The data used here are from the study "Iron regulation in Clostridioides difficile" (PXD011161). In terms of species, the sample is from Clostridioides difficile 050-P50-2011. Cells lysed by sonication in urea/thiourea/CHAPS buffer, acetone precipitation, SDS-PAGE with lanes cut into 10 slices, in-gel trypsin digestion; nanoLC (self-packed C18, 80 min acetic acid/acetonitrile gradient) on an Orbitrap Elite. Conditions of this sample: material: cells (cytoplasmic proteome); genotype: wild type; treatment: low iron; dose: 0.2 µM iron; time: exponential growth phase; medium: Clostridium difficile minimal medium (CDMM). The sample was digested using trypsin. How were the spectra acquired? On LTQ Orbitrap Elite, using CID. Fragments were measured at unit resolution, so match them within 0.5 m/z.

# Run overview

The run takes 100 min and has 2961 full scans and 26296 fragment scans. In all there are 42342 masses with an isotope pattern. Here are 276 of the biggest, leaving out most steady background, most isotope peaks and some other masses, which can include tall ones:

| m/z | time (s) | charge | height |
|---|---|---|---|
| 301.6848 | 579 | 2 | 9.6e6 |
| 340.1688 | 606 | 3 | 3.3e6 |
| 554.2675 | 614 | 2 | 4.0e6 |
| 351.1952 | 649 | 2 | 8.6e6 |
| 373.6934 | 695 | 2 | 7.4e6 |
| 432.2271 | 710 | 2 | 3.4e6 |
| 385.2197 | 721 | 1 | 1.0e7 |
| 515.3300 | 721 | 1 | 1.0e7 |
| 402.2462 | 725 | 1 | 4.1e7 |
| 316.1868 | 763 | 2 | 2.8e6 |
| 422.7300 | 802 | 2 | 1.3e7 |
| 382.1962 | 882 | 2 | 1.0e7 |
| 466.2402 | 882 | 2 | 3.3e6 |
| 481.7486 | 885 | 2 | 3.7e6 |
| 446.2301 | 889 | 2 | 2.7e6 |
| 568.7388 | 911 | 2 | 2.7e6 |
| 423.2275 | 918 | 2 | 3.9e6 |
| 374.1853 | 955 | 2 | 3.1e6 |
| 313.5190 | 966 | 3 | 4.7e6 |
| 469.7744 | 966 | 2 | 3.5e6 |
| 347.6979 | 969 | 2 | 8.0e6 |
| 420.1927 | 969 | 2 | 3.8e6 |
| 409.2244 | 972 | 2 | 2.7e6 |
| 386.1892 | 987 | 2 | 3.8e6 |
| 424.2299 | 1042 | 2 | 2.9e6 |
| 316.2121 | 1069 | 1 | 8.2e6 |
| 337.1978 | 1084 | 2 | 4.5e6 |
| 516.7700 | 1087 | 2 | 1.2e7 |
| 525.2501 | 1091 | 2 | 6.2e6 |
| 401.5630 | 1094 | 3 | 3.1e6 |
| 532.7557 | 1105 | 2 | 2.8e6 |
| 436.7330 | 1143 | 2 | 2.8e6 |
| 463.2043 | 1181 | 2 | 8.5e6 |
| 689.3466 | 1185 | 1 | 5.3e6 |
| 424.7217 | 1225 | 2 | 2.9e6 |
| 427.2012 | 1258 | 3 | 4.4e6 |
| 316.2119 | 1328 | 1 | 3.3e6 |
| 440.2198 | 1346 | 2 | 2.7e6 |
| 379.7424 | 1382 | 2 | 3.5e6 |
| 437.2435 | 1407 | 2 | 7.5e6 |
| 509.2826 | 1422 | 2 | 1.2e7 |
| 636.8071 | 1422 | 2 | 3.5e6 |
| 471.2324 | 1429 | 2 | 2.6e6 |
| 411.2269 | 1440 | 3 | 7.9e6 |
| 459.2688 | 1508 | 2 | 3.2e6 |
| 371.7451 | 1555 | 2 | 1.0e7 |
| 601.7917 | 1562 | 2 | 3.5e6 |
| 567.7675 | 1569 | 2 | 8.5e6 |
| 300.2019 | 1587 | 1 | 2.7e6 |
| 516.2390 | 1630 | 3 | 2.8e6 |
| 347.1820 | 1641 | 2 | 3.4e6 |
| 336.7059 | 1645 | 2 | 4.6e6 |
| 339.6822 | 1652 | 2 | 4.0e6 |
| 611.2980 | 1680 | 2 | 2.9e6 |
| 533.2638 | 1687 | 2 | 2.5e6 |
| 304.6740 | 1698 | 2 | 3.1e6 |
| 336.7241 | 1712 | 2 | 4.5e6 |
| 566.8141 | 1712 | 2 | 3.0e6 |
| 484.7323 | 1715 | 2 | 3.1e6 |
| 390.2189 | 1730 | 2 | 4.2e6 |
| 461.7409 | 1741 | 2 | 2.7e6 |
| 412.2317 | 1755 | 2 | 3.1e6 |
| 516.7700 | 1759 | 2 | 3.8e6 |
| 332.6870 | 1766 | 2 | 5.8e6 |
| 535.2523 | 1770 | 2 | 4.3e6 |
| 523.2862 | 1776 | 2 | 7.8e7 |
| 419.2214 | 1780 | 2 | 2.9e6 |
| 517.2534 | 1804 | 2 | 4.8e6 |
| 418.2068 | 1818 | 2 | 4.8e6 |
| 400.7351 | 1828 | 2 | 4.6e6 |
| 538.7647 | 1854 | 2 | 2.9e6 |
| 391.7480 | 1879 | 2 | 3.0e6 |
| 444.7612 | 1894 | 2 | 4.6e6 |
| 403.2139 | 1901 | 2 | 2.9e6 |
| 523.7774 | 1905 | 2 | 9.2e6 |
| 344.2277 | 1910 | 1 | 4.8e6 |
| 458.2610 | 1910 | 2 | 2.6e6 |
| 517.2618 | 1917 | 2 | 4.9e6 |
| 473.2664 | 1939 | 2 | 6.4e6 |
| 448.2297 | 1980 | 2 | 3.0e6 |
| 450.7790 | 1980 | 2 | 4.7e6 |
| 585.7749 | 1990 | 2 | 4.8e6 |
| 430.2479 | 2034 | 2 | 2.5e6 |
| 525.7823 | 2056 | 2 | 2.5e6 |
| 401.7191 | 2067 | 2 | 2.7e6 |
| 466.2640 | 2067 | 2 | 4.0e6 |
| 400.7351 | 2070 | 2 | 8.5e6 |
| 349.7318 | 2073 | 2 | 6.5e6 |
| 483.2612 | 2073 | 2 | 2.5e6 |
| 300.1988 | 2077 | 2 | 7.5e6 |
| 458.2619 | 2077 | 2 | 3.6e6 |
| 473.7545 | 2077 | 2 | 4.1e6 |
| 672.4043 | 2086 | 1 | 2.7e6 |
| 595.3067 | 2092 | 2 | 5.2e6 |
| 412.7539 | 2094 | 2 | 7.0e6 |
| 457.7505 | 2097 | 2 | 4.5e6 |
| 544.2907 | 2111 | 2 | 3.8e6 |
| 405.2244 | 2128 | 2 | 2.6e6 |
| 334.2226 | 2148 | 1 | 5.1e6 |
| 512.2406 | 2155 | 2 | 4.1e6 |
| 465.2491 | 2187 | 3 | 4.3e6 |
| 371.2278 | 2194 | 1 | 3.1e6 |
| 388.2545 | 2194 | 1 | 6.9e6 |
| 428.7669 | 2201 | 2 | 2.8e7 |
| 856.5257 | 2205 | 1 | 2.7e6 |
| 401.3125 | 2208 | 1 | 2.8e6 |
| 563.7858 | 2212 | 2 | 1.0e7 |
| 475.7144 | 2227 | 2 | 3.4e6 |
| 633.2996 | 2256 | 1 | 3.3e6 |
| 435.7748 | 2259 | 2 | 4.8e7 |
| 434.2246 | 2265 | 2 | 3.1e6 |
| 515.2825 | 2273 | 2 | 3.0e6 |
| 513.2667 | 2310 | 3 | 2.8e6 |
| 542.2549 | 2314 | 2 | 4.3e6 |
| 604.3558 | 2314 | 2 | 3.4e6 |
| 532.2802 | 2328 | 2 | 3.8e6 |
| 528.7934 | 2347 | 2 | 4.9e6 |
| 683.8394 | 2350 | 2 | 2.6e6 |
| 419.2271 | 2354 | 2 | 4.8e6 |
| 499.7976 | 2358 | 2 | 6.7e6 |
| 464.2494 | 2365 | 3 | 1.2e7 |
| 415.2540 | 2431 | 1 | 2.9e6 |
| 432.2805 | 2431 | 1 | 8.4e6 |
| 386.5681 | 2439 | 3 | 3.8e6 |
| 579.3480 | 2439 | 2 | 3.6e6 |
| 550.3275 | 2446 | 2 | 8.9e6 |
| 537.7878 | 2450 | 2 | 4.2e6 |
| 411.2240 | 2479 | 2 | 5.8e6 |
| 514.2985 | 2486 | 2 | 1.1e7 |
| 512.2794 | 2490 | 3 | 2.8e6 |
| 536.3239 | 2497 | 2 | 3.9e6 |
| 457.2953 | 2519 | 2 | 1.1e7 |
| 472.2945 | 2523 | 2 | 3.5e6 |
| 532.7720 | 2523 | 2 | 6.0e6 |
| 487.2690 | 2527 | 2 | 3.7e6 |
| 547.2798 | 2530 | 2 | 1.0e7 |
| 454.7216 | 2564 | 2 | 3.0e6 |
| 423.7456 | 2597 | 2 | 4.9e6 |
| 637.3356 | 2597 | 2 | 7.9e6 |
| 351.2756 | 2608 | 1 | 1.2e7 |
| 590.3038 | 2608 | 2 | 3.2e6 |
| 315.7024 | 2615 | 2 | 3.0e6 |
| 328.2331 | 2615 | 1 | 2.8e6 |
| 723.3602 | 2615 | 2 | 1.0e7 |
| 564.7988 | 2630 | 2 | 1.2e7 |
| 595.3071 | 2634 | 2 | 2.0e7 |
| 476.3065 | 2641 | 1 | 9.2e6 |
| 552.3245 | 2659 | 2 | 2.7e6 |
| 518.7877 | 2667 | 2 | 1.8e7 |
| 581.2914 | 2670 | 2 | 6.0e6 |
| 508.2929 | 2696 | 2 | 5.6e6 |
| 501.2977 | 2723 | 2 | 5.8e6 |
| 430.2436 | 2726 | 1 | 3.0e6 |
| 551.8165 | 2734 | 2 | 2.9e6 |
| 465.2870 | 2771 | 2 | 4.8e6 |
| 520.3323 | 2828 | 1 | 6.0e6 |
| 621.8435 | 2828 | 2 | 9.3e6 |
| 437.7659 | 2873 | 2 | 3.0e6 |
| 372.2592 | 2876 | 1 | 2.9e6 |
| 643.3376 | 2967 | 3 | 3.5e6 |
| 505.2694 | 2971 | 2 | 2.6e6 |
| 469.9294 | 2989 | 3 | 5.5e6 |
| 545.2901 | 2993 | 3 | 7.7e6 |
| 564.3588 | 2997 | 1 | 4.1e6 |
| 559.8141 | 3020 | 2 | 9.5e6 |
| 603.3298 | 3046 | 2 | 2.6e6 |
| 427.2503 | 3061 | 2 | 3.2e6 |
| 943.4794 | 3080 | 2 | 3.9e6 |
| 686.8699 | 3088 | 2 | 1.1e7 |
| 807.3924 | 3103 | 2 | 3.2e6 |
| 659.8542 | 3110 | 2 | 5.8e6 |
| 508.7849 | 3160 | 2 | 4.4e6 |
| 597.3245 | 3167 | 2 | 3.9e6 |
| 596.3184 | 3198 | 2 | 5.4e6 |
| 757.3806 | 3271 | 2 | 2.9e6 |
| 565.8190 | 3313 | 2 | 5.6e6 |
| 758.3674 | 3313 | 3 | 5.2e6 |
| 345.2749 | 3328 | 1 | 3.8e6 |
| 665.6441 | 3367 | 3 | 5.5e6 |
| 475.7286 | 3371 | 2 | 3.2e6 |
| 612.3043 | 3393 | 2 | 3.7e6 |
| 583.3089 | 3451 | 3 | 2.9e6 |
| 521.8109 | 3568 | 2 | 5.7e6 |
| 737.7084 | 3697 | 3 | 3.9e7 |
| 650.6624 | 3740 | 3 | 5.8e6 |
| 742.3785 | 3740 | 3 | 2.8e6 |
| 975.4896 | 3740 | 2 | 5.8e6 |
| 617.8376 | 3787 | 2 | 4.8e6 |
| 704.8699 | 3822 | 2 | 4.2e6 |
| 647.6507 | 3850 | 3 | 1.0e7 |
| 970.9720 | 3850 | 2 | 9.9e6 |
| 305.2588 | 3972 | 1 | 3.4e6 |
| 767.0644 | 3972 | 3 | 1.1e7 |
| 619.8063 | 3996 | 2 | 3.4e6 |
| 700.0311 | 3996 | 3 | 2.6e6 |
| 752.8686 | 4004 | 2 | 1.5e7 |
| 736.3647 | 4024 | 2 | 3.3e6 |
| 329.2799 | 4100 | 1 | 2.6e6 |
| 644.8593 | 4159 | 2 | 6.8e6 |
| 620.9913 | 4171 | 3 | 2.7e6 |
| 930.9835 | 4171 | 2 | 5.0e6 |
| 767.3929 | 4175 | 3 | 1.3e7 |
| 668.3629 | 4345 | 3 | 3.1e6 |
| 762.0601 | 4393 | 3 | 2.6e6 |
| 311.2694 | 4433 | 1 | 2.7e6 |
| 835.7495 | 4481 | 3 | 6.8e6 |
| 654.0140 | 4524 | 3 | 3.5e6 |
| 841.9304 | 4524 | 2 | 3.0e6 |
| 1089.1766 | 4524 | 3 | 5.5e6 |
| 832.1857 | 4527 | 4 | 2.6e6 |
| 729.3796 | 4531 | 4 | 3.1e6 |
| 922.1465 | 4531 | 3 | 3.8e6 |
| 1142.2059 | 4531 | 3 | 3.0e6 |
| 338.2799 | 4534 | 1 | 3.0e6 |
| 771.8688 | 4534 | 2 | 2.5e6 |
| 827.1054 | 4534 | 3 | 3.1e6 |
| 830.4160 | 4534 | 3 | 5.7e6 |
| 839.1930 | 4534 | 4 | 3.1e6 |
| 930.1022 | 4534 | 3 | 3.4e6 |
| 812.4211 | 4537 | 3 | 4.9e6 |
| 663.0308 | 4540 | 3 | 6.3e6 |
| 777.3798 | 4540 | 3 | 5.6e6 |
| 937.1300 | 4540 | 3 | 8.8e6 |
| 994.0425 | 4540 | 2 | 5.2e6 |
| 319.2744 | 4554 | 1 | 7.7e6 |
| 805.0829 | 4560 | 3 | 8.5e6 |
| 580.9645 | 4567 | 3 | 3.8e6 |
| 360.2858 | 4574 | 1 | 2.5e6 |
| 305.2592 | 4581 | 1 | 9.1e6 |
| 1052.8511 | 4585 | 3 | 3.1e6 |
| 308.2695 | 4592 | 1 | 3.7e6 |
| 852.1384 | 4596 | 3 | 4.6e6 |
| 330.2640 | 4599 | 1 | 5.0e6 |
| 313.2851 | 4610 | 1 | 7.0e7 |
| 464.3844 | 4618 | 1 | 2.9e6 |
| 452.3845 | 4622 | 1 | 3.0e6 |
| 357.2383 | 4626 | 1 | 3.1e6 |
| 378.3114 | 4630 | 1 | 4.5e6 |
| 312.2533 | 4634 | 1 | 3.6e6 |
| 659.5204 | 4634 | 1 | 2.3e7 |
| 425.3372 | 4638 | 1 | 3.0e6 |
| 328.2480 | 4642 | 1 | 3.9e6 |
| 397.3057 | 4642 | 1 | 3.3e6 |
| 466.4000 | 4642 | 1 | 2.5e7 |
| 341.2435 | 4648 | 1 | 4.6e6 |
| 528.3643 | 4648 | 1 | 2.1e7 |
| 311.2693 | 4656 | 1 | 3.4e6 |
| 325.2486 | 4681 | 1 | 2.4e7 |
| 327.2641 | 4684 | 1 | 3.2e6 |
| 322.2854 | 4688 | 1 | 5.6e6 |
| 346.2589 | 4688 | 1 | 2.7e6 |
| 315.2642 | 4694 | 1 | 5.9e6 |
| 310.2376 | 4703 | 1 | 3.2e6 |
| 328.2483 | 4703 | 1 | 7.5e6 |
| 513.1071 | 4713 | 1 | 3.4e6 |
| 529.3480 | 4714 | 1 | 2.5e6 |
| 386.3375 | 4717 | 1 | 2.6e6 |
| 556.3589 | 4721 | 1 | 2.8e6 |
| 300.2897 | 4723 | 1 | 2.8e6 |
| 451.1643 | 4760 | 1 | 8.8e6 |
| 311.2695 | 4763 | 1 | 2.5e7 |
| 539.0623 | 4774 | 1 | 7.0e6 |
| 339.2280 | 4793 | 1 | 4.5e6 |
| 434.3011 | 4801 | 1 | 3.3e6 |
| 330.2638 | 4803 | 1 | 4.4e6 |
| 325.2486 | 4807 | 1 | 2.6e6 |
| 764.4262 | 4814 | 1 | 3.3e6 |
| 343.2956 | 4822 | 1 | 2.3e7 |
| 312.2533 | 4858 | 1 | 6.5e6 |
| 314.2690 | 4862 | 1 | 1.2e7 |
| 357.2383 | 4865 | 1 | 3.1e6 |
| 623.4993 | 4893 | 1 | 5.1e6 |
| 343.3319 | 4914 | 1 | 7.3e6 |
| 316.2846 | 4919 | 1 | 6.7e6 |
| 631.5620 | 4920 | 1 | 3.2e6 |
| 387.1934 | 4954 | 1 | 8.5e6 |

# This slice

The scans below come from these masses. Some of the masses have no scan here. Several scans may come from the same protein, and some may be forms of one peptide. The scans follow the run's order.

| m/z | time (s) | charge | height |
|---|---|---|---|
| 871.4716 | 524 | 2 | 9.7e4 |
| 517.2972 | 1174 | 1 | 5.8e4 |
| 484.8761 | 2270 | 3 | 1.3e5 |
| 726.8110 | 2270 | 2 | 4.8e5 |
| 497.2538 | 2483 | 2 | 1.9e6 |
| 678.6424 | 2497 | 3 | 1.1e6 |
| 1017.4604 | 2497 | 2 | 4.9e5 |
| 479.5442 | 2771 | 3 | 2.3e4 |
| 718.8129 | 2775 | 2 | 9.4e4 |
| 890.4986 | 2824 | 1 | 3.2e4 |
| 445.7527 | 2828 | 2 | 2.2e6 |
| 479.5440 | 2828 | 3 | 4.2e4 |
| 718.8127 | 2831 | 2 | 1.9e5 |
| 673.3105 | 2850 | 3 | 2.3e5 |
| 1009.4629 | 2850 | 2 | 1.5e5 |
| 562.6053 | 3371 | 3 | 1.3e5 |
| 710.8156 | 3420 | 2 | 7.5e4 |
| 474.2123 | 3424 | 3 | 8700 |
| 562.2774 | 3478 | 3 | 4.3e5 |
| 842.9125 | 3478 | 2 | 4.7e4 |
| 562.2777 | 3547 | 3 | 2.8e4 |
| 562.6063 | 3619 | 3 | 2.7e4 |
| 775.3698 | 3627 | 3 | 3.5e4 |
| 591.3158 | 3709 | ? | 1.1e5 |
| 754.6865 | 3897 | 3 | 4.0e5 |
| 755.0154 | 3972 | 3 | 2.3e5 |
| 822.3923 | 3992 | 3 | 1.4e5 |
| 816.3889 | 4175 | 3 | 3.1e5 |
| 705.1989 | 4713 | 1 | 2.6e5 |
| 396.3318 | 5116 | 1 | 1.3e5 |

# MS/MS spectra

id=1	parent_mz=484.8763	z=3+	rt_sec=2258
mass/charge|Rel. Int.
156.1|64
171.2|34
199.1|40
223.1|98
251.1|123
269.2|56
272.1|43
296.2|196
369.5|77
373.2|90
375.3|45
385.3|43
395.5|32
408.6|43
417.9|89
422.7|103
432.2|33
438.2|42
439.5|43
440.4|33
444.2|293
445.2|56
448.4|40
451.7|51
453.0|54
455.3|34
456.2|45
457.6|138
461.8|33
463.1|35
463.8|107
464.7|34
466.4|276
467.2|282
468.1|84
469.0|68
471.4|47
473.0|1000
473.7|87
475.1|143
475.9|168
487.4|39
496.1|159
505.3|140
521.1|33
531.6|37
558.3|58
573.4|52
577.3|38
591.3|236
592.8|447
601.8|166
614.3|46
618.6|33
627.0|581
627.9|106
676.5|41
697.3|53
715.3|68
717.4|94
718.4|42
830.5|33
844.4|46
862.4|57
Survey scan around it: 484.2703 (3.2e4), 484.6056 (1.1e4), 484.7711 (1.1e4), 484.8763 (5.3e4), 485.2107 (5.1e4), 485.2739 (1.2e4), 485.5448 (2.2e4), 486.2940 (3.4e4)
Best match: SYTM[Oxidation]DTFM[Oxidation]ATPR (99%)
Labelled peaks:
- 592.8: y10-H2O++
- 444.2: y4+
- 591.3: y5+
- 296.2: y5++
- 601.8: y10++
- 496.1: b8-H2O++
- 505.3: b8++
- 251.1: b2+
- 422.7: b7-H2O++
- 223.1: a2+
- 373.2: y3+
- 715.3: b6+
- 862.4: b7+
- 445.2: y4+ 13C
- 614.3: b5+
- 272.1: y2+

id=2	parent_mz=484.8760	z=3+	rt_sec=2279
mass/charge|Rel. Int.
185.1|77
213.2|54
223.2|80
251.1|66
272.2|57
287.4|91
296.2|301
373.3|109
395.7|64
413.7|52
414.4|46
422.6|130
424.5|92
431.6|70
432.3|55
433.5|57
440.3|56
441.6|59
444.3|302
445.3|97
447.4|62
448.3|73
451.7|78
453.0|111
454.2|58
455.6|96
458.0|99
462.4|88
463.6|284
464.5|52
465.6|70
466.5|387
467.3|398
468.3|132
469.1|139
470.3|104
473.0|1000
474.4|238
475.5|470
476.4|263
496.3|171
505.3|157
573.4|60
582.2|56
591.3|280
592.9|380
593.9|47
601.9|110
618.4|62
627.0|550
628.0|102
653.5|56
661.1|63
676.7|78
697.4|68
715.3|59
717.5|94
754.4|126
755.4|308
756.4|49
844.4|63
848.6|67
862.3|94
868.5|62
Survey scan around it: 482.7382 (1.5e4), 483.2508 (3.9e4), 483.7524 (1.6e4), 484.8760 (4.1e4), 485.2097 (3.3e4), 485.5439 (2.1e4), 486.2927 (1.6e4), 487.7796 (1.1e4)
Same precursor as scan 1 and at about the same time. Recurring here: scan 1's b7+, b8++, y2+, y3+, y4+, y5+, y5++ and y10++.
Best match: SYTM[Oxidation]DTFM[Oxidation]ATPR (99%)
Labelled peaks:
- 444.3: y4+
- 296.2: y5++
- 591.3: y5+
- 496.3: b8-H2O++
- 505.3: b8++
- 601.9: y10++
- 373.3: y3+
- 445.3: y4+ 13C
- 862.3: b7+
- 251.1: b2+
- 573.4: y5-H2O+
- 715.3: b6+
- 272.2: y2+

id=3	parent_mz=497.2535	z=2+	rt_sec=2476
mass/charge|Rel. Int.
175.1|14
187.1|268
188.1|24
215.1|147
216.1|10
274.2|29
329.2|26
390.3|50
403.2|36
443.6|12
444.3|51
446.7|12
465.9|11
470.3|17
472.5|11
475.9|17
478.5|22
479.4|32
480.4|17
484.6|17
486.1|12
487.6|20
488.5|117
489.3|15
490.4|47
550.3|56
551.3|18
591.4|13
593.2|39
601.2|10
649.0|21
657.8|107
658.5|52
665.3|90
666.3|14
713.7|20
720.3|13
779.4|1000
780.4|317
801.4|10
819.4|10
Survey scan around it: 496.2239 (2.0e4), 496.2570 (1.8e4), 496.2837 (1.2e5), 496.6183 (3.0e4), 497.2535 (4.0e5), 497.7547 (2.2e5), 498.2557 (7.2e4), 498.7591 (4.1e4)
Best match: TINDFEVR (99%)
Labelled peaks:
- 779.4: y6+
- 780.4: y6+ 13C
- 187.1: a2+
- 215.1: b2+
- 488.5: precursor-H2O++
- 665.3: y5+
- 550.3: y4+
- 444.3: b4+
- 390.3: y6++
- 403.2: y3+
- 274.2: y2+
- 329.2: b3+
- 551.3: y4+ 13C
- 666.3: y5+ 13C

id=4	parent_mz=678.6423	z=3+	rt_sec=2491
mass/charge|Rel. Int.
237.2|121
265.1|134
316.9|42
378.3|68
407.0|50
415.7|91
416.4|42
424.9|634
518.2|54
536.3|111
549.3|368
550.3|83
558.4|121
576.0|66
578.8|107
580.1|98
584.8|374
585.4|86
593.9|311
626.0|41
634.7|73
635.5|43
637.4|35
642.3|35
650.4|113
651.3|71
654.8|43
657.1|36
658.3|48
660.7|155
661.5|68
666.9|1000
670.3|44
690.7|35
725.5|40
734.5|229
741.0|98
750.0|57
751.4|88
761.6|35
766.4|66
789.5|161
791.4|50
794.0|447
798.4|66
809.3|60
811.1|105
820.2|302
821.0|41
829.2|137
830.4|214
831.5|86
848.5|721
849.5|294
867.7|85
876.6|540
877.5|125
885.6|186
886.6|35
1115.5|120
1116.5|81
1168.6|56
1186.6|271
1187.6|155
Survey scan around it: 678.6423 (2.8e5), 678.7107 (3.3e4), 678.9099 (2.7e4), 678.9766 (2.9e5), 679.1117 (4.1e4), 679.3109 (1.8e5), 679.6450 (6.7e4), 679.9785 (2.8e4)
Best match: TYIGTTESM[Oxidation]DAPTTPNYR (99%)
Labelled peaks:
- 848.5: y7+
- 424.9: y7++
- 876.6: y16-H2O++
- 584.8: b11-H2O++
- 549.3: y4+
- 593.9: b11++
- 849.5: y7+ 13C
- 1186.6: b11+
- 734.5: b14-H2O++
- 830.4: y7-H2O+
- 885.6: y16++
- 1187.6: b11+ 13C
- 829.2: y15++
- 265.1: b2+
- 558.4: b10++
- 237.2: a2+
- 1115.5: b10+
- 650.4: y5+
- 536.3: b5+
- 741.0: y13-H2O++
- 751.4: y6+
- 831.5: y7-H2O+ 13C
- 550.3: y4+ 13C
- 1116.5: b10+ 13C
- 378.3: b3+
- 766.4: b7+
- 750.0: y13++
- 1168.6: b11-H2O+
- 637.4: b6+
- 642.3: b12++

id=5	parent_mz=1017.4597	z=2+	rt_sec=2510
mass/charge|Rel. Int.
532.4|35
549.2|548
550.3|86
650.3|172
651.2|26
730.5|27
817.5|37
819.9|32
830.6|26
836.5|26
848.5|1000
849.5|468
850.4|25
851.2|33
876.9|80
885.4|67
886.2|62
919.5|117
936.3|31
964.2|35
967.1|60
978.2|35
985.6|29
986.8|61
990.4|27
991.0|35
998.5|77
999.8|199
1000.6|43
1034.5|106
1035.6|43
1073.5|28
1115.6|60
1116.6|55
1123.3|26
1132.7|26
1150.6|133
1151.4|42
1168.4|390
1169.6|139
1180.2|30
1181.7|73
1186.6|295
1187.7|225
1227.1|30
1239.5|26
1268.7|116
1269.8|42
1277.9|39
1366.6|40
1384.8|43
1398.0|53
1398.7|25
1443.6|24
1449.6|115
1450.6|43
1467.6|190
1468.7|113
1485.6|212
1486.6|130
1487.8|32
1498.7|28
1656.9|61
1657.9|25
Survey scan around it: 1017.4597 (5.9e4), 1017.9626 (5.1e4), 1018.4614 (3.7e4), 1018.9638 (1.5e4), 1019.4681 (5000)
Same neutral mass as scan 4, in a different charge state and at about the same time. Recurring here: scan 4's b10+, b11+, y4+, y5+, y7+ and y16++.
Best match: TYIGTTESM[Oxidation]DAPTTPNYR (99%)
Labelled peaks:
- 848.5: y7+
- 549.2: y4+
- 849.5: y7+ 13C
- 1168.4: b11-H2O+
- 1186.6: b11+
- 1187.7: b11+ 13C
- 1485.6: b14+
- 1467.6: b14-H2O+
- 650.3: y5+
- 1169.6: b11-H2O+ 13C
- 1486.6: b14+ 13C
- 919.5: y8+
- 1268.7: y11+
- 1468.7: b14-H2O+ 13C
- 1034.5: y9+
- 550.3: y4+ 13C
- 1181.7: y10+
- 885.4: y16++
- 1656.9: y15+
- 1115.6: b10+
- 967.1: y17++
- 1384.8: b13+
- 1035.6: y9+ 13C
- 1269.8: y11+ 13C
- 1366.6: b13-H2O+
- 532.4: y4-NH3+
- 1498.7: y13+
- 651.2: y5+ 13C
- 830.6: y7-H2O+
- 1657.9: y15+ 13C

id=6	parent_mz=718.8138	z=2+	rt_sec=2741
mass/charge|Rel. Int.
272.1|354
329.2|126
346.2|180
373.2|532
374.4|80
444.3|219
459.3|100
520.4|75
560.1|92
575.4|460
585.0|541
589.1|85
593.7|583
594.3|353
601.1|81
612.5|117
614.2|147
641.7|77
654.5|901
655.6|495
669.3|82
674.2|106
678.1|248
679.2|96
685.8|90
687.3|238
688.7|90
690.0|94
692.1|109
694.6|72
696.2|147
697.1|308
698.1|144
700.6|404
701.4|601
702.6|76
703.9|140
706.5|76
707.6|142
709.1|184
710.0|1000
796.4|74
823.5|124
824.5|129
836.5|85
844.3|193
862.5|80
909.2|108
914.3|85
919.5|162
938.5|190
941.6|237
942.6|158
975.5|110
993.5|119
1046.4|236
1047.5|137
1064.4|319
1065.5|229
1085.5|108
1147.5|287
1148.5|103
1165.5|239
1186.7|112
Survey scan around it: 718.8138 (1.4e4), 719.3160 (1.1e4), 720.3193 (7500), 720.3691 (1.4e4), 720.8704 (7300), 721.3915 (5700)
Against scan 2, this peptide measures about 15.99 Da lighter. Recurring here: scan 2's b7+, y2+, y3+ and y4+. Shifted by that mass, divided by the ion's charge: scan 2's y5+ to 575.4, y10++ to 593.7.
Best match: SYTM[Oxidation]DTFMATPR (99%)
Labelled peaks:
- 710.0: precursor-H2O++
- 593.7: y10++
- 373.2: y3+
- 575.4: y5+
- 272.1: y2+
- 1064.4: b9+
- 1147.5: b10-H2O+
- 1165.5: b10+
- 687.3: a6+
- 1046.4: b9-H2O+
- 1065.5: b9+ 13C
- 444.3: y4+
- 844.3: b7-H2O+
- 938.5: y8+
- 614.2: b5+
- 1047.5: b9-H2O+ 13C
- 823.5: y7+
- 993.5: b8+
- 1186.7: y10+
- 1085.5: y9+
- 1148.5: b10-H2O+ 13C
- 374.4: y3+ 13C
- 862.5: b7+

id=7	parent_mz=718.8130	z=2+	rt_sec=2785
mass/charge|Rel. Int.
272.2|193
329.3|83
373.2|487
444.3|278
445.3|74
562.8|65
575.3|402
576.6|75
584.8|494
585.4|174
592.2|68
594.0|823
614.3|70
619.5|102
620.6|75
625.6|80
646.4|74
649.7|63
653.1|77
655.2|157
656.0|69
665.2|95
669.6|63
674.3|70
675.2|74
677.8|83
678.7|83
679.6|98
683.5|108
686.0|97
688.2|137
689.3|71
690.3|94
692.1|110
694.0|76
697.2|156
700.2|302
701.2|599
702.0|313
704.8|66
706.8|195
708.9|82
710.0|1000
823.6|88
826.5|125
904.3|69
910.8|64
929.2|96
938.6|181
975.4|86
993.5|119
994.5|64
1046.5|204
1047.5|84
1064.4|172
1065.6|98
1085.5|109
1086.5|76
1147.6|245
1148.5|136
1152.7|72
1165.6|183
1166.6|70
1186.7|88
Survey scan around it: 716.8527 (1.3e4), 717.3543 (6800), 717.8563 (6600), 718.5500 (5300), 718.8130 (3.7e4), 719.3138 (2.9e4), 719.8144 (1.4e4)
Same precursor as scan 6. The peaks in common include scan 6's y3+, y4+, y5+, y7+, y8+, y9+, y10+ and y10++.
Best match: SYTM[Oxidation]DTFMATPR (99%)
Labelled peaks:
- 710.0: precursor-H2O++
- 594.0: y10++
- 373.2: y3+
- 575.3: y5+
- 444.3: y4+
- 1147.6: b10-H2O+
- 1046.5: b9-H2O+
- 272.2: y2+
- 1165.6: b10+
- 938.6: y8+
- 1064.4: b9+
- 1148.5: b10-H2O+ 13C
- 993.5: b8+
- 1085.5: y9+
- 1065.6: b9+ 13C
- 823.6: y7+
- 1186.7: y10+
- 975.4: b8-H2O+
- 1047.5: b9-H2O+ 13C
- 1086.5: y9+ 13C
- 445.3: y4+ 13C
- 614.3: b5+
- 1166.6: b10+ 13C
- 994.5: b8+ 13C

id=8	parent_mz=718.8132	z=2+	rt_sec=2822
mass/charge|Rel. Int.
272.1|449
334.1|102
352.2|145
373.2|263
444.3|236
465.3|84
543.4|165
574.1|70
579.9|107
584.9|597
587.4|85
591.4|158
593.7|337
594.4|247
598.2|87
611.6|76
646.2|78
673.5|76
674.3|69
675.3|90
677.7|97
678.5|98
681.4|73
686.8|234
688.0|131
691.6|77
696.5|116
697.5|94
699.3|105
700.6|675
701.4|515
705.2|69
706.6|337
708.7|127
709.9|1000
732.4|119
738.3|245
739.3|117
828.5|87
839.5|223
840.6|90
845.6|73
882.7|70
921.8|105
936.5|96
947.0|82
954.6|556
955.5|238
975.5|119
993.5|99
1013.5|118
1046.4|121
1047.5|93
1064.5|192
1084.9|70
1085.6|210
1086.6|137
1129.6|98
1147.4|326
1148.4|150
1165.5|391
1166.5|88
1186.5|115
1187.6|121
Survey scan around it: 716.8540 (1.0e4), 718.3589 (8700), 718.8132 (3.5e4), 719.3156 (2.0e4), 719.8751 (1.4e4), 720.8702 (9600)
Same precursor as scan 7. A modification may sit on another residue here, which would move the fragments between the two sites. The peaks in common include that scan's b9+, b10+, y2+, y3+, y4+, y9+, y10+ and y10++.
Best match: SYTMDTFM[Oxidation]ATPR (99%)
Labelled peaks:
- 709.9: precursor-H2O++
- 954.6: y8+
- 272.1: y2+
- 1165.5: b10+
- 593.7: y10++
- 1147.4: b10-H2O+
- 373.2: y3+
- 738.3: y6+
- 955.5: y8+ 13C
- 444.3: y4+
- 839.5: y7+
- 1085.6: y9+
- 1064.5: b9+
- 543.4: y9++
- 591.4: y5+
- 1148.4: b10-H2O+ 13C
- 352.2: b3+
- 1086.6: y9+ 13C
- 1046.4: b9-H2O+
- 975.5: b8-H2O+
- 739.3: y6+ 13C
- 1186.5: y10+
- 699.3: b6+
- 334.1: b3-H2O+
- 993.5: b8+
- 936.5: y8-H2O+
- 1047.5: b9-H2O+ 13C
- 675.3: y11++
- 840.6: y7+ 13C
- 1166.5: b10+ 13C
- 598.2: b5+
- 828.5: b7-H2O+
- 465.3: b4-H2O+
- 681.4: b6-H2O+
- 574.1: y5-NH3+

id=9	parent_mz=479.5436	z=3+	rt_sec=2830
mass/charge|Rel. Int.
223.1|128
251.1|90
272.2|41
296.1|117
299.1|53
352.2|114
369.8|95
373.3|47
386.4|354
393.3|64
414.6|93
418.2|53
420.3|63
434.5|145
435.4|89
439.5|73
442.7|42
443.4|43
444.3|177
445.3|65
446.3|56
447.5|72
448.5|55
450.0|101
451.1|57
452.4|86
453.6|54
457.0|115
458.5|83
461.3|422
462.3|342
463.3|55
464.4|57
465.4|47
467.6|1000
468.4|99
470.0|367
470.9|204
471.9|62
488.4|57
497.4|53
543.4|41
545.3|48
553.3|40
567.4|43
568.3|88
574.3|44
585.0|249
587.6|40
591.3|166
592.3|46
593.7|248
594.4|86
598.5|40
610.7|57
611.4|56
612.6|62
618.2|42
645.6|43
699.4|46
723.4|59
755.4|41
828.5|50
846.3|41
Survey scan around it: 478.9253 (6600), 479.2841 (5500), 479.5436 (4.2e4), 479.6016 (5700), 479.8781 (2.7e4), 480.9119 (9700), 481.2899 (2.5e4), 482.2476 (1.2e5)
Same neutral mass as scan 7, at another charge. A modification may sit on another residue here, which would move the fragments between the two sites. The peaks in common include scan 7's y2+, y3+, y4+ and y10++.
Best match: SYTMDTFM[Oxidation]ATPR (99%)
Labelled peaks:
- 585.0: y10-H2O++
- 593.7: y10++
- 444.3: y4+
- 591.3: y5+
- 223.1: a2+
- 296.1: y5++
- 352.2: b3+
- 369.8: y6++
- 414.6: b7-H2O++
- 251.1: b2+
- 445.3: y4+ 13C
- 420.3: y7++
- 373.3: y3+
- 699.4: b6+
- 592.3: y5+ 13C
- 846.3: b7+
- 272.2: y2+
- 543.4: y9++

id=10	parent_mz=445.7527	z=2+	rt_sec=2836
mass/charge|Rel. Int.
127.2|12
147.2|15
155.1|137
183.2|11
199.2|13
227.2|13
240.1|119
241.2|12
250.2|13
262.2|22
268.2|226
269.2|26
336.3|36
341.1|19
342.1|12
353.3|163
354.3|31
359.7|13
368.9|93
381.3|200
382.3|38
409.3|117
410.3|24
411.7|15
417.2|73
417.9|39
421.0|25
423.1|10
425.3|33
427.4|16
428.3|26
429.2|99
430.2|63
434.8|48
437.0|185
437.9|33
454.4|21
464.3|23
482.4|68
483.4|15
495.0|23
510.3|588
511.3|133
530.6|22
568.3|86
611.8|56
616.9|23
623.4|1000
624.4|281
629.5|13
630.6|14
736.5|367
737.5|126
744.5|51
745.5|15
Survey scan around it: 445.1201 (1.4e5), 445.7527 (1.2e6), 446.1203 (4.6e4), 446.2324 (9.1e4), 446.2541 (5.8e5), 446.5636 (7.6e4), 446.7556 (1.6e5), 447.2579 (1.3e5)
Best match: GPIITFDK (99%)
Labelled peaks:
- 623.4: y5+
- 510.3: y4+
- 736.5: y6+
- 624.4: y5+ 13C
- 268.2: b3+
- 381.3: b4+
- 437.0: precursor-H2O++
- 353.3: a4+
- 155.1: b2+
- 511.3: y4+ 13C
- 737.5: y6+ 13C
- 240.1: a3+
- 409.3: y3+
- 368.9: y6++
- 417.2: y7++
- 482.4: b5+
- 744.5: b7+
- 382.3: b4+ 13C
- 410.3: y3+ 13C
- 464.3: b5-H2O+
- 262.2: y2+
- 454.4: a5+
- 147.2: y1+
- 745.5: b7+ 13C
- 483.4: b5+ 13C
- 629.5: b6+

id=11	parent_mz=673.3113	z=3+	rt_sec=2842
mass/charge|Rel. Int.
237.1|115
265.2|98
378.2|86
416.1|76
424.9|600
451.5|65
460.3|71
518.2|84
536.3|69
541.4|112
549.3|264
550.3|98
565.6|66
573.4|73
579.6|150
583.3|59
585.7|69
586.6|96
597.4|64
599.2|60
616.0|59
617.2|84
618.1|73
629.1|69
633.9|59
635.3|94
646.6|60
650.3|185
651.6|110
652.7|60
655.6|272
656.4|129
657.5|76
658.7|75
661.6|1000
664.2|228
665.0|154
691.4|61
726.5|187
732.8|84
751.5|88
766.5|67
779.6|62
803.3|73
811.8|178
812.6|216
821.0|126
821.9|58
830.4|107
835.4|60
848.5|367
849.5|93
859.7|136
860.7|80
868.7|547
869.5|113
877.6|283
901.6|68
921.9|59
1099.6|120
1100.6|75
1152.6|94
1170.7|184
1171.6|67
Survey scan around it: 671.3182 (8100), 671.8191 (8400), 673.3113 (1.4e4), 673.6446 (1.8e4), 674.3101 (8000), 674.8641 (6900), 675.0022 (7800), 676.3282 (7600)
Against scan 5, the neutral mass is about 15.99 Da lighter. Shared peaks include that scan's y4+, y5+ and y7+. Moved by the same mass, divided by the ion's charge: that scan's b10+ to 1099.6, b11+ to 1170.7, y16++ to 877.6.
Best match: TYIGTTESMDAPTTPNYR (99%)
Labelled peaks:
- 424.9: y7++
- 868.7: y16-H2O++
- 848.5: y7+
- 877.6: y16++
- 549.3: y4+
- 726.5: b14-H2O++
- 650.3: y5+
- 1170.7: b11+
- 821.0: y15++
- 1099.6: b10+
- 237.1: a2+
- 541.4: b10-H2O++
- 830.4: y7-H2O+
- 265.2: b2+
- 849.5: y7+ 13C
- 751.5: y6+
- 378.2: b3+
- 518.2: y9++ or b5-H2O+
- 732.8: y13-H2O++
- 1100.6: b10+ 13C
- 460.3: y8++
- 536.3: b5+
- 901.6: y8-H2O+
- 1171.6: b11+ 13C
- 766.5: b7+
- 691.4: y12++
- 835.4: b8-H2O+
- 583.3: y10++

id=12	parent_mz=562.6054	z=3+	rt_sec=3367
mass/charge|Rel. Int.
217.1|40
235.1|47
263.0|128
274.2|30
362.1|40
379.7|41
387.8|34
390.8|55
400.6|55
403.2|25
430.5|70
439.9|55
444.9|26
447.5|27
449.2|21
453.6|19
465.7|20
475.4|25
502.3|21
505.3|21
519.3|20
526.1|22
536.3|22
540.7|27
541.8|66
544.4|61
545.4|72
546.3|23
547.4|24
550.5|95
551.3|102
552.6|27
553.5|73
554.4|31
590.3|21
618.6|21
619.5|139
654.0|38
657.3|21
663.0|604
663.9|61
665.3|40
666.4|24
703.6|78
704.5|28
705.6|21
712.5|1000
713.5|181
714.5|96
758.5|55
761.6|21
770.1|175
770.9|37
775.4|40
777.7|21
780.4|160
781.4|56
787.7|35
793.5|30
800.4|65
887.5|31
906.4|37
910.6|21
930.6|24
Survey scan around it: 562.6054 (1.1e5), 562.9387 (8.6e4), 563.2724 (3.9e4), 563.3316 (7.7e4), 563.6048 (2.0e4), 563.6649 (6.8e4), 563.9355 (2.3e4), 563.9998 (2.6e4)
Compared with scan 3, the neutral mass is about 692.30 Da heavier. Recurring here: that scan's y2+, y3+, y4+ and y5+.
Best match: FDVSDKTIN[Deamidated]DFEVR (95%)
Labelled peaks:
- 712.5: y12++
- 663.0: y11++
- 770.1: y13++
- 780.4: y6+
- 619.5: y10++
- 263.0: b2+
- 550.5: y4+
- 781.4: y6+ 13C
- 235.1: a2+
- 362.1: b3+
- 665.3: y5+
- 906.4: b8+
- 274.2: y2+
- 793.5: b7+
- 403.2: y3+
- 449.2: b4+

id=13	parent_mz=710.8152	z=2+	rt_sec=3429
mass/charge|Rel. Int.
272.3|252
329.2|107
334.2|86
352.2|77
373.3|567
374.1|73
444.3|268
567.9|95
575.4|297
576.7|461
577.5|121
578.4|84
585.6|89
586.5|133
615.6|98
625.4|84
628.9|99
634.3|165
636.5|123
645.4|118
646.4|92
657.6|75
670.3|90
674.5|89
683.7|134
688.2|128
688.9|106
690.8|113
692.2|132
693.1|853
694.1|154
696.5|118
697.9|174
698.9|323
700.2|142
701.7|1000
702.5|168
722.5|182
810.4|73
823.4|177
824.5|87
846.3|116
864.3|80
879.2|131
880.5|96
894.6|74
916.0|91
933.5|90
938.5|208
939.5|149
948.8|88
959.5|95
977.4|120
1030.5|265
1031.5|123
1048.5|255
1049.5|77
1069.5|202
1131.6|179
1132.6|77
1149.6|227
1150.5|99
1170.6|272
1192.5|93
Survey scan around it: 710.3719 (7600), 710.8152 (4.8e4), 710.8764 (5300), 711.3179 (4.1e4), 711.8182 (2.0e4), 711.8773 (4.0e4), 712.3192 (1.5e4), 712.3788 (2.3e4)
Relative to scan 9, the neutral mass is about 15.99 Da lighter. Recurring here: scan 9's b3+, b7+, y2+, y3+ and y4+. Shifted by that mass: scan 9's y5+ to 575.4.
Best match: SYTMDTFMATPR (99%)
Labelled peaks:
- 701.7: precursor-H2O++
- 373.3: y3+
- 576.7: y10-H2O++
- 575.4: y5+
- 1170.6: y10+
- 444.3: y4+
- 1030.5: b9-H2O+
- 1048.5: b9+
- 272.3: y2+
- 1149.6: b10+
- 938.5: y8+
- 1069.5: y9+
- 722.5: y6+
- 1131.6: b10-H2O+
- 823.4: y7+
- 939.5: y8+ 13C
- 1031.5: b9-H2O+ 13C
- 977.4: b8+
- 846.3: b7+
- 1150.5: b10+ 13C
- 959.5: b8-H2O+
- 824.5: y7+ 13C
- 334.2: b3-H2O+
- 1132.6: b10-H2O+ 13C
- 352.2: b3+
- 1049.5: b9+ 13C
- 374.1: y3+ 13C

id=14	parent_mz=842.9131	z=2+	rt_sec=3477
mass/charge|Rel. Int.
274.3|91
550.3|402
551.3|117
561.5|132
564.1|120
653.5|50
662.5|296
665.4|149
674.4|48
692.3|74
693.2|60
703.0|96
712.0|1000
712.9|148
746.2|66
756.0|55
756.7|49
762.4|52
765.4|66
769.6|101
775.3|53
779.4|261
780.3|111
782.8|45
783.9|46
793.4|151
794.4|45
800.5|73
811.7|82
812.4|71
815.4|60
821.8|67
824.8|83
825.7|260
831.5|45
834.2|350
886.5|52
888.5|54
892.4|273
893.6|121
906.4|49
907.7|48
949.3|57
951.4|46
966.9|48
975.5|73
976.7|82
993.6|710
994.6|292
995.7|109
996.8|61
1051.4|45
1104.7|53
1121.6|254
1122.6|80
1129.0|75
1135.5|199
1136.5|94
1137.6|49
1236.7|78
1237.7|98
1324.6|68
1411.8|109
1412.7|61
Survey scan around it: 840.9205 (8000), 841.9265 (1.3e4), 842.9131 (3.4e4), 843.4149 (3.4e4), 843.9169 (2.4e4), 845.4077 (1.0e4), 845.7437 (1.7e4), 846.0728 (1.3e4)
Compared with scan 12, this peptide measures about 0.98 Da lighter. The peaks in common include that scan's b7+, b8+, y2+, y4+ and y5+.
Best match: FDVSDKTINDFEVR (99%)
Labelled peaks:
- 712.0: y12++
- 993.6: y8+
- 550.3: y4+
- 834.2: precursor-H2O++
- 662.5: y11++
- 994.6: y8+ 13C
- 892.4: y7+
- 779.4: y6+
- 1121.6: y9+
- 1135.5: b10+
- 793.4: b7+
- 665.4: y5+
- 561.5: y9++
- 893.6: y7+ 13C
- 564.1: b5+
- 551.3: y4+ 13C
- 780.3: y6+ 13C
- 1411.8: b12+
- 769.6: y13++
- 703.0: y12-H2O++
- 1136.5: b10+ 13C
- 274.3: y2+
- 1122.6: y9+ 13C
- 1236.7: y10+
- 692.3: b6+
- 975.5: y8-H2O+
- 765.4: a7+
- 1412.7: b12+ 13C
- 888.5: b8-H2O+
- 775.3: b7-H2O+
- 762.4: y6-NH3+
- 906.4: b8+
- 674.4: b6-H2O+
- 794.4: b7+ 13C

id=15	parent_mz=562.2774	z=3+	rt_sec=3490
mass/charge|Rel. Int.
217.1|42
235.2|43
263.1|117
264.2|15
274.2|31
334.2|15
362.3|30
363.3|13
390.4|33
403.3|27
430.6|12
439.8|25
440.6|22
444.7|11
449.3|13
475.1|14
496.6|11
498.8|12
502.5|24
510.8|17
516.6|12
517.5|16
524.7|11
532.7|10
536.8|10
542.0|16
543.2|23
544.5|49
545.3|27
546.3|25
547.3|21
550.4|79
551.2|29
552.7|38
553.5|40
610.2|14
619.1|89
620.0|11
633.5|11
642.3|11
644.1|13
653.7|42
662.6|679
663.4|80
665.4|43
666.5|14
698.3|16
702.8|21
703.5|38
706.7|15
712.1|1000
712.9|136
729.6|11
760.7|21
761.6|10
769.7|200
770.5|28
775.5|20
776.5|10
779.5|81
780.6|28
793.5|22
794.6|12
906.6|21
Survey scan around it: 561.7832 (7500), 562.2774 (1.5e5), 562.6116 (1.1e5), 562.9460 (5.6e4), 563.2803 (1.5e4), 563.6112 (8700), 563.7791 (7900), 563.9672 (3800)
Same neutral mass as scan 14, in a different charge state and at about the same time. Recurring here: scan 14's b8+, y2+, y4+, y5+, y6+, y11++, y12++ and y13++.
Best match: FDVSDKTINDFEVR (99%)
Labelled peaks:
- 712.1: y12++
- 662.6: y11++
- 769.7: y13++
- 263.1: b2+
- 619.1: y10++
- 779.5: y6+
- 550.4: y4+
- 665.4: y5+
- 235.2: a2+
- 390.4: y6++
- 274.2: y2+
- 362.3: b3+
- 780.6: y6+ 13C
- 403.3: y3+
- 793.5: b7+
- 906.6: b8+
- 666.5: y5+ 13C
- 794.6: b7+ 13C

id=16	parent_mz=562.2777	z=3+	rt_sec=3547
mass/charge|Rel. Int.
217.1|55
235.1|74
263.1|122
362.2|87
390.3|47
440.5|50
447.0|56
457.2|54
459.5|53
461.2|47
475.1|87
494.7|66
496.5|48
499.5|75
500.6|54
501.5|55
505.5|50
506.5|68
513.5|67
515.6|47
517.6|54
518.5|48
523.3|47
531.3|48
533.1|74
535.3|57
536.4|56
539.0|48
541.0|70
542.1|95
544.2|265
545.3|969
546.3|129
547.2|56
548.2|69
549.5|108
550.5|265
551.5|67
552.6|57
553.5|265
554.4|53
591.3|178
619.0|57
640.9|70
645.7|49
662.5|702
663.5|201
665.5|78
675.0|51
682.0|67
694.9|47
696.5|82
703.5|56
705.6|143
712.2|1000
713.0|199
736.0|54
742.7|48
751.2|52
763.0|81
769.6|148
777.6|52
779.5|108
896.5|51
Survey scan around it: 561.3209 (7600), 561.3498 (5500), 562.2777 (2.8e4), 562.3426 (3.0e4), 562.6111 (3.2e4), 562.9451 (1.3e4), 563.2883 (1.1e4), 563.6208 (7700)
Same neutral mass as scan 14, at another charge. The peaks in common include scan 14's y4+, y5+, y6+, y11++, y12++ and y13++.
Best match: FDVSDKTINDFEVR (99%)
Labelled peaks:
- 712.2: y12++
- 662.5: y11++
- 550.5: y4+
- 769.6: y13++
- 263.1: b2+
- 779.5: y6+
- 475.1: y12+++
- 362.2: b3+
- 665.5: y5+
- 551.5: y4+ 13C
- 619.0: y10++
- 447.0: y7++

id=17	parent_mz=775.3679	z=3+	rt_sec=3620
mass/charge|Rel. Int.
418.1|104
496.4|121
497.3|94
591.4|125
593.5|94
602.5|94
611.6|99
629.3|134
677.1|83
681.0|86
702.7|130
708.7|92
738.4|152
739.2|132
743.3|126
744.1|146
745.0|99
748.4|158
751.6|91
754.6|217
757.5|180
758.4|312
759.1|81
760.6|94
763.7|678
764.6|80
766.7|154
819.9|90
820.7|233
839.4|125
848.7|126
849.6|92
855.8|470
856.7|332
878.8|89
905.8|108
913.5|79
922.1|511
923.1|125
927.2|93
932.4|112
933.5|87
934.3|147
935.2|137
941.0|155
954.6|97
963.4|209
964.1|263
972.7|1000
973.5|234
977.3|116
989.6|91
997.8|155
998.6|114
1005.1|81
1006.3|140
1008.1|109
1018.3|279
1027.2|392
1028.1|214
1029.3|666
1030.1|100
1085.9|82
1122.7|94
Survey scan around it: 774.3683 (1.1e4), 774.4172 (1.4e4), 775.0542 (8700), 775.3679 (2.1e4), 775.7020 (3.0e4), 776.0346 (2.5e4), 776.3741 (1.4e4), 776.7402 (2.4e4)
Compared with scan 1, the neutral mass is about 871.47 Da heavier. The peaks in common include that scan's y5+. Shifted by that mass, divided by the ion's charge: scan 1's b2+ to 1122.7 (b10+ here), b8++ to 941.0 (b16++ here).
Best match: GPIITFDKSYTM[Oxidation]DTFM[Oxidation]ATPR (99%)
Labelled peaks:
- 972.7: y16++
- 1029.3: y17++
- 922.1: y15++
- 1027.2: b18++
- 941.0: b16++
- 738.4: y6+
- 629.3: b6+
- 743.3: b13++
- 848.7: y14++
- 591.4: y5+
- 839.4: y7+
- 954.6: y8+
- 1122.7: b10+

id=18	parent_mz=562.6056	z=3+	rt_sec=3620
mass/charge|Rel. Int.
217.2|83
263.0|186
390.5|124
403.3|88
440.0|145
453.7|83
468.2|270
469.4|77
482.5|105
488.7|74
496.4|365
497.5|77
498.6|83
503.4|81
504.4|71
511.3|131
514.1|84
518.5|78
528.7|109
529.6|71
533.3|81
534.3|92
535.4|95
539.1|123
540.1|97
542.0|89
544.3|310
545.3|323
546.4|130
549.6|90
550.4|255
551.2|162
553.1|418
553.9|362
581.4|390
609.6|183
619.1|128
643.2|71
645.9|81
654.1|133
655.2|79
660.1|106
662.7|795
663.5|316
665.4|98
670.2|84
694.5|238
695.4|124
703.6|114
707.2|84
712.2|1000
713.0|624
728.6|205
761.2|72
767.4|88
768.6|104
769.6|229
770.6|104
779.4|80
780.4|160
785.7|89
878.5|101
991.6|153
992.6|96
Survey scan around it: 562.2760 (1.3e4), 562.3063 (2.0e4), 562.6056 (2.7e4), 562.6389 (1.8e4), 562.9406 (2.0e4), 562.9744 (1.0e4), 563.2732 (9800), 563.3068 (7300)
Same precursor as scan 12, but 4 min later. Recurring here: that scan's b2+, y3+, y4+, y5+, y6+, y11++ and y12++.
Best match: FDVSDKTIN[Deamidated]DFEVR (95%)
Labelled peaks:
- 712.2: y12++
- 662.7: y11++
- 550.4: y4+
- 263.0: b2+
- 780.4: y6+
- 511.3: b9++
- 665.4: y5+
- 403.3: y3+
- 707.2: b12++
- 453.7: b8++
- 533.3: y4-NH3+
- 488.7: y8-H2O++

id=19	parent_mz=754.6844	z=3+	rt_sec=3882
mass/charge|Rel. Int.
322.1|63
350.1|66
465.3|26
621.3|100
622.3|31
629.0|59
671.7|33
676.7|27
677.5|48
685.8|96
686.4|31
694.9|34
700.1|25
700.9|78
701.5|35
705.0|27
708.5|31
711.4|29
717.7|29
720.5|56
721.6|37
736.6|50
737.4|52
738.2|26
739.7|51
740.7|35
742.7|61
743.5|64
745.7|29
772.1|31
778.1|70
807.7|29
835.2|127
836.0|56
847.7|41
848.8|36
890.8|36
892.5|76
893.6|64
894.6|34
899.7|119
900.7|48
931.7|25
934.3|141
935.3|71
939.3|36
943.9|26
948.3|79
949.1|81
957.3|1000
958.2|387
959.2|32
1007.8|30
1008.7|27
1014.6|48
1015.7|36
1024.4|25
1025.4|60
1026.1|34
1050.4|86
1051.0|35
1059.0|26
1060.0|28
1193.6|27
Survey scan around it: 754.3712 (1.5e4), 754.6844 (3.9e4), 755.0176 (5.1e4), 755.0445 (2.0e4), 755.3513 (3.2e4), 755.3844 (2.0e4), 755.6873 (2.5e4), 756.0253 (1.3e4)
Best match: YWDENGQLHNLGDVPFETK (99%)
Labelled peaks:
- 957.3: y17++
- 934.3: b16-H2O++
- 835.2: y15++ or y7+
- 899.7: y16++
- 621.3: y5+
- 685.8: b11++ or y12++
- 1050.4: y18++
- 892.5: y8+
- 778.1: y14++
- 350.1: b2+
- 322.1: a2+
- 720.5: y6+
- 622.3: y5+ 13C
- 465.3: b3+

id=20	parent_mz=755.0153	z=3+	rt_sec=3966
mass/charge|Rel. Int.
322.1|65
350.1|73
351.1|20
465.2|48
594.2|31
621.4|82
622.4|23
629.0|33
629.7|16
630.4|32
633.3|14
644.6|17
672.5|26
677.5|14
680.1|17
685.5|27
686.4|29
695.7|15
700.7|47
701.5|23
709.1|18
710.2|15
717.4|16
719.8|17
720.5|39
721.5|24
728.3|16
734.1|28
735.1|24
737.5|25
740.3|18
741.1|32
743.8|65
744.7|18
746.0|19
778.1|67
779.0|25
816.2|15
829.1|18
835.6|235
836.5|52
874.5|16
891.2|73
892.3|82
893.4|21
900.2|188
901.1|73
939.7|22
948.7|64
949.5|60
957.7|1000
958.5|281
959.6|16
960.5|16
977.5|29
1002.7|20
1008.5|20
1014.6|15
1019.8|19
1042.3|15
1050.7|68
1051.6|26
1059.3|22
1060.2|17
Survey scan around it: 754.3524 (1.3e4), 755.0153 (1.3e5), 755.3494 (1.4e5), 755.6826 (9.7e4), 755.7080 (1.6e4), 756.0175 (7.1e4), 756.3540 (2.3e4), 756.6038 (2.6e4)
Compared with scan 19, the neutral mass is about 0.99 Da heavier. The peaks in common include scan 19's b2+, b3+, y5+, y6+, y8+, y14++, y16++ and y17++.
Best match: YWDEN[Deamidated]GQLHNLGDVPFETK (90%)
Labelled peaks:
- 957.7: y17++
- 835.6: y15++ or y7+
- 900.2: y16++
- 892.3: y8+
- 621.4: y5+
- 350.1: b2+
- 778.1: y14++
- 322.1: a2+
- 465.2: b3+
- 720.5: y6+
- 629.0: y11++
- 594.2: b4+
- 686.4: b11++
- 685.5: y12++
- 622.4: y5+ 13C
- 893.4: y8+ 13C
- 351.1: b2+ 13C

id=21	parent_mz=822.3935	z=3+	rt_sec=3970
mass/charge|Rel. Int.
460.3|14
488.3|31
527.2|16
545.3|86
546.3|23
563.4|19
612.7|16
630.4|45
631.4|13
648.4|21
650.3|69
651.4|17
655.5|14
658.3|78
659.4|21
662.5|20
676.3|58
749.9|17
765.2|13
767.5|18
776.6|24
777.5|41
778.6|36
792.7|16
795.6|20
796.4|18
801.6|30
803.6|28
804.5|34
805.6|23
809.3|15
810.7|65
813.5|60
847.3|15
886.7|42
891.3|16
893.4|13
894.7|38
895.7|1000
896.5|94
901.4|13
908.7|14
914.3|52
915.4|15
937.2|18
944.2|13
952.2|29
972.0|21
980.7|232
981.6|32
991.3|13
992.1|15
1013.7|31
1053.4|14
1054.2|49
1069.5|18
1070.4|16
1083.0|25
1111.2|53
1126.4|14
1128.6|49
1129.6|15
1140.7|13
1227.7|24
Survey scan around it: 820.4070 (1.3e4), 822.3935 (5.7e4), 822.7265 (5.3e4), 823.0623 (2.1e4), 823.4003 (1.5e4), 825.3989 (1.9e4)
Best match: EN[Deamidated]GGFGIPTNHIVDVTYPAGYDK (90%)
Labelled peaks:
- 895.7: y16++
- 980.7: y18++
- 545.3: b6-H2O+
- 658.3: b7-H2O+
- 650.3: y6+
- 813.5: y7+
- 676.3: b7+
- 1111.2: y21++
- 914.3: y8+
- 1128.6: y10+
- 1054.2: y19++
- 488.3: b5-H2O+
- 1013.7: y9+
- 952.2: y17++
- 776.6: b15++
- 1227.7: y11+
- 546.3: b6-H2O+ 13C
- 651.4: y6+ 13C
- 915.4: y8+ 13C
- 1129.6: y10+ 13C

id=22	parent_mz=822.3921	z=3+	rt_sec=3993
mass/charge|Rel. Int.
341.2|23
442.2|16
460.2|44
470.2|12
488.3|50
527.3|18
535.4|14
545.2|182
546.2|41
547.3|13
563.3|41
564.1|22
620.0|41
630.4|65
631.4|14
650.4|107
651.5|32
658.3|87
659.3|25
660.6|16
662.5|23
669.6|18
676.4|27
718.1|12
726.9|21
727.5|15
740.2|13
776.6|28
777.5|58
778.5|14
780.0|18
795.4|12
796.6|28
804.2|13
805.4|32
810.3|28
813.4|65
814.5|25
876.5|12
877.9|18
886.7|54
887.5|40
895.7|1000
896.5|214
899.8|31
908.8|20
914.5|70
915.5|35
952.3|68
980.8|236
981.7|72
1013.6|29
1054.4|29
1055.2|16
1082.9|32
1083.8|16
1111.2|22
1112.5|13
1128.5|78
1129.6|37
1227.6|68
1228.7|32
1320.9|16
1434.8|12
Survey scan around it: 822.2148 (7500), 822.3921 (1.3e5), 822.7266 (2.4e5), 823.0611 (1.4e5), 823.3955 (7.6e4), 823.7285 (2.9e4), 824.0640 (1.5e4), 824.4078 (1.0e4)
Same precursor as scan 21 and at about the same time. Shared peaks include that scan's y8+, y9+, y10+, y11+, y16++, y18++, y19++ and y21++.
Best match: EN[Deamidated]GGFGIPTNHIVDVTYPAGYDK (90%)
Labelled peaks:
- 895.7: y16++
- 980.8: y18++
- 545.2: b6-H2O+
- 650.4: y6+
- 658.3: b7-H2O+
- 1128.5: y10+
- 914.5: y8+
- 1227.6: y11+
- 813.4: y7+
- 488.3: b5-H2O+
- 620.0: b12++
- 1129.6: y10+ 13C
- 915.5: y8+ 13C
- 651.5: y6+ 13C
- 1228.7: y11+ 13C
- 1013.6: y9+
- 1054.4: y19++
- 796.6: y14++
- 776.6: b15++
- 676.4: b7+
- 814.5: y7+ 13C
- 341.2: b4-H2O+
- 1111.2: y21++
- 726.9: b14++

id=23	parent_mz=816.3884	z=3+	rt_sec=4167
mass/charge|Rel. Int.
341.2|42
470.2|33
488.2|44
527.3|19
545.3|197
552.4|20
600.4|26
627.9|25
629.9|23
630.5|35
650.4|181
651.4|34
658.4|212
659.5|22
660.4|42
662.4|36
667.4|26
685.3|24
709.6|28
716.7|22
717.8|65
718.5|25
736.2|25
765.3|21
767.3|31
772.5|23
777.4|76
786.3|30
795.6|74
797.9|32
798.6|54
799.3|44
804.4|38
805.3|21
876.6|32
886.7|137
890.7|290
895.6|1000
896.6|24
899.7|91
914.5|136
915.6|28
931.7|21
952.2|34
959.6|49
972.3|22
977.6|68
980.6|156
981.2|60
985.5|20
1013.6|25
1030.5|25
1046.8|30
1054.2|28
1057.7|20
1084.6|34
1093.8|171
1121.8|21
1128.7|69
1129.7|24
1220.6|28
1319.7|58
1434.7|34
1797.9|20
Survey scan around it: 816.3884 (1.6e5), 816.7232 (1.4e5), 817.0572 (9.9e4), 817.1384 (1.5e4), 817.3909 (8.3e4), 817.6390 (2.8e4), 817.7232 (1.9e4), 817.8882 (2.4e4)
Best match: EN[Ammonia-loss]GGFGIPTNHIVDVTYPAGYDK (35%)
Labelled peaks:
- 895.6: y16++
- 890.7: b17-H2O++
- 658.4: b7+
- 545.3: b6+
- 650.4: y6+
- 1093.8: b21++
- 980.6: y18++
- 886.7: y16-H2O++
- 914.5: y8+
- 899.7: b17++
- 1128.7: y10+
- 1319.7: b13+
- 488.2: b5+
- 660.4: b13++
- 341.2: b4+
- 1434.7: b14+
- 952.2: y17++
- 1084.6: b21-H2O++
- 470.2: b5-H2O+
- 1220.6: b12+
- 915.6: y8+ 13C
- 1054.2: y19++
- 1013.6: y9+
- 1129.7: y10+ 13C
- 659.5: b7+ 13C
- 1797.9: b17+
- 527.3: b6-H2O+

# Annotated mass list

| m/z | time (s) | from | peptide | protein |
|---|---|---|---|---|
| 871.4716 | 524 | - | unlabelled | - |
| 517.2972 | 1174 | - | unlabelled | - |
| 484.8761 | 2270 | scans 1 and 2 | SYTM[Oxidation]DTFM[Oxidation]ATPR | Calcium-binding adhesion protein (Q183N3) |
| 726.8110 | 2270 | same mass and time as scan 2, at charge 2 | SYTM[Oxidation]DTFM[Oxidation]ATPR | Calcium-binding adhesion protein (Q183N3) |
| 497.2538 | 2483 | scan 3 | TINDFEVR | Calcium-binding adhesion protein (Q183N3) |
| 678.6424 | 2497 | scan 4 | TYIGTTESM[Oxidation]DAPTTPNYR | Calcium-binding adhesion protein (Q183N3) |
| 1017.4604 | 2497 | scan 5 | TYIGTTESM[Oxidation]DAPTTPNYR | Calcium-binding adhesion protein (Q183N3) |
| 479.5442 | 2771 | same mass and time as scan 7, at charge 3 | SYTM[Oxidation]DTFMATPR | Calcium-binding adhesion protein (Q183N3) |
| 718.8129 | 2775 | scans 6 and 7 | SYTM[Oxidation]DTFMATPR | Calcium-binding adhesion protein (Q183N3) |
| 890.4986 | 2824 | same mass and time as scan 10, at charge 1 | GPIITFDK | Calcium-binding adhesion protein (Q183N3) |
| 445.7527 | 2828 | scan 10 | GPIITFDK | Calcium-binding adhesion protein (Q183N3) |
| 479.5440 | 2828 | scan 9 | SYTMDTFM[Oxidation]ATPR | Calcium-binding adhesion protein (Q183N3) |
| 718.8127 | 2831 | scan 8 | SYTMDTFM[Oxidation]ATPR | Calcium-binding adhesion protein (Q183N3) |
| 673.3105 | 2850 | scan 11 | TYIGTTESMDAPTTPNYR | Calcium-binding adhesion protein (Q183N3) |
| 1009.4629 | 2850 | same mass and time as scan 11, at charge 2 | TYIGTTESMDAPTTPNYR | Calcium-binding adhesion protein (Q183N3) |
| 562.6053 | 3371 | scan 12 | FDVSDKTIN[Deamidated]DFEVR | Calcium-binding adhesion protein (Q183N3) |
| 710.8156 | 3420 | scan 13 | SYTMDTFMATPR | Calcium-binding adhesion protein (Q183N3) |
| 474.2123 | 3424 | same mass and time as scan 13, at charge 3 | SYTMDTFMATPR | Calcium-binding adhesion protein (Q183N3) |
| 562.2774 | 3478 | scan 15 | FDVSDKTINDFEVR | Calcium-binding adhesion protein (Q183N3) |
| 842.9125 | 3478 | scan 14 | FDVSDKTINDFEVR | Calcium-binding adhesion protein (Q183N3) |
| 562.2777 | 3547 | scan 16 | FDVSDKTINDFEVR | Calcium-binding adhesion protein (Q183N3) |
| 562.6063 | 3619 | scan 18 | FDVSDKTIN[Deamidated]DFEVR | Calcium-binding adhesion protein (Q183N3) |
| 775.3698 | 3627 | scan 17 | GPIITFDKSYTM[Oxidation]DTFM[Oxidation]ATPR | Calcium-binding adhesion protein (Q183N3) |
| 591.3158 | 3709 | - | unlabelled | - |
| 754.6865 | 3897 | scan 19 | YWDENGQLHNLGDVPFETK | Calcium-binding adhesion protein (Q183N3) |
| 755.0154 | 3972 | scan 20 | YWDEN[Deamidated]GQLHNLGDVPFETK | Calcium-binding adhesion protein (Q183N3) |
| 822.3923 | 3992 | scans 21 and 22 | EN[Deamidated]GGFGIPTNHIVDVTYPAGYDK | Calcium-binding adhesion protein (Q183N3) |
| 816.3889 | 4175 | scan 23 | EN[Ammonia-loss]GGFGIPTNHIVDVTYPAGYDK (only a guess) | Calcium-binding adhesion protein (Q183N3), if the peptide is right |
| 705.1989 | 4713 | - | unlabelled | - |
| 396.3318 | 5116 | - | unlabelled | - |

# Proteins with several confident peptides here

- Scans 1, 2, 3, 4, 5, 6, 7, 8, 9, 10, 11, 12, 13, 14, 15, 16, 17, 18, 19, 20, 21 and 22: 8 peptides of Calcium-binding adhesion protein (CD630_27970, Q183N3). These scans cover residues 715-732, 739-761 and 798-850 of its 1987 residues. Scan 23 may belong here too.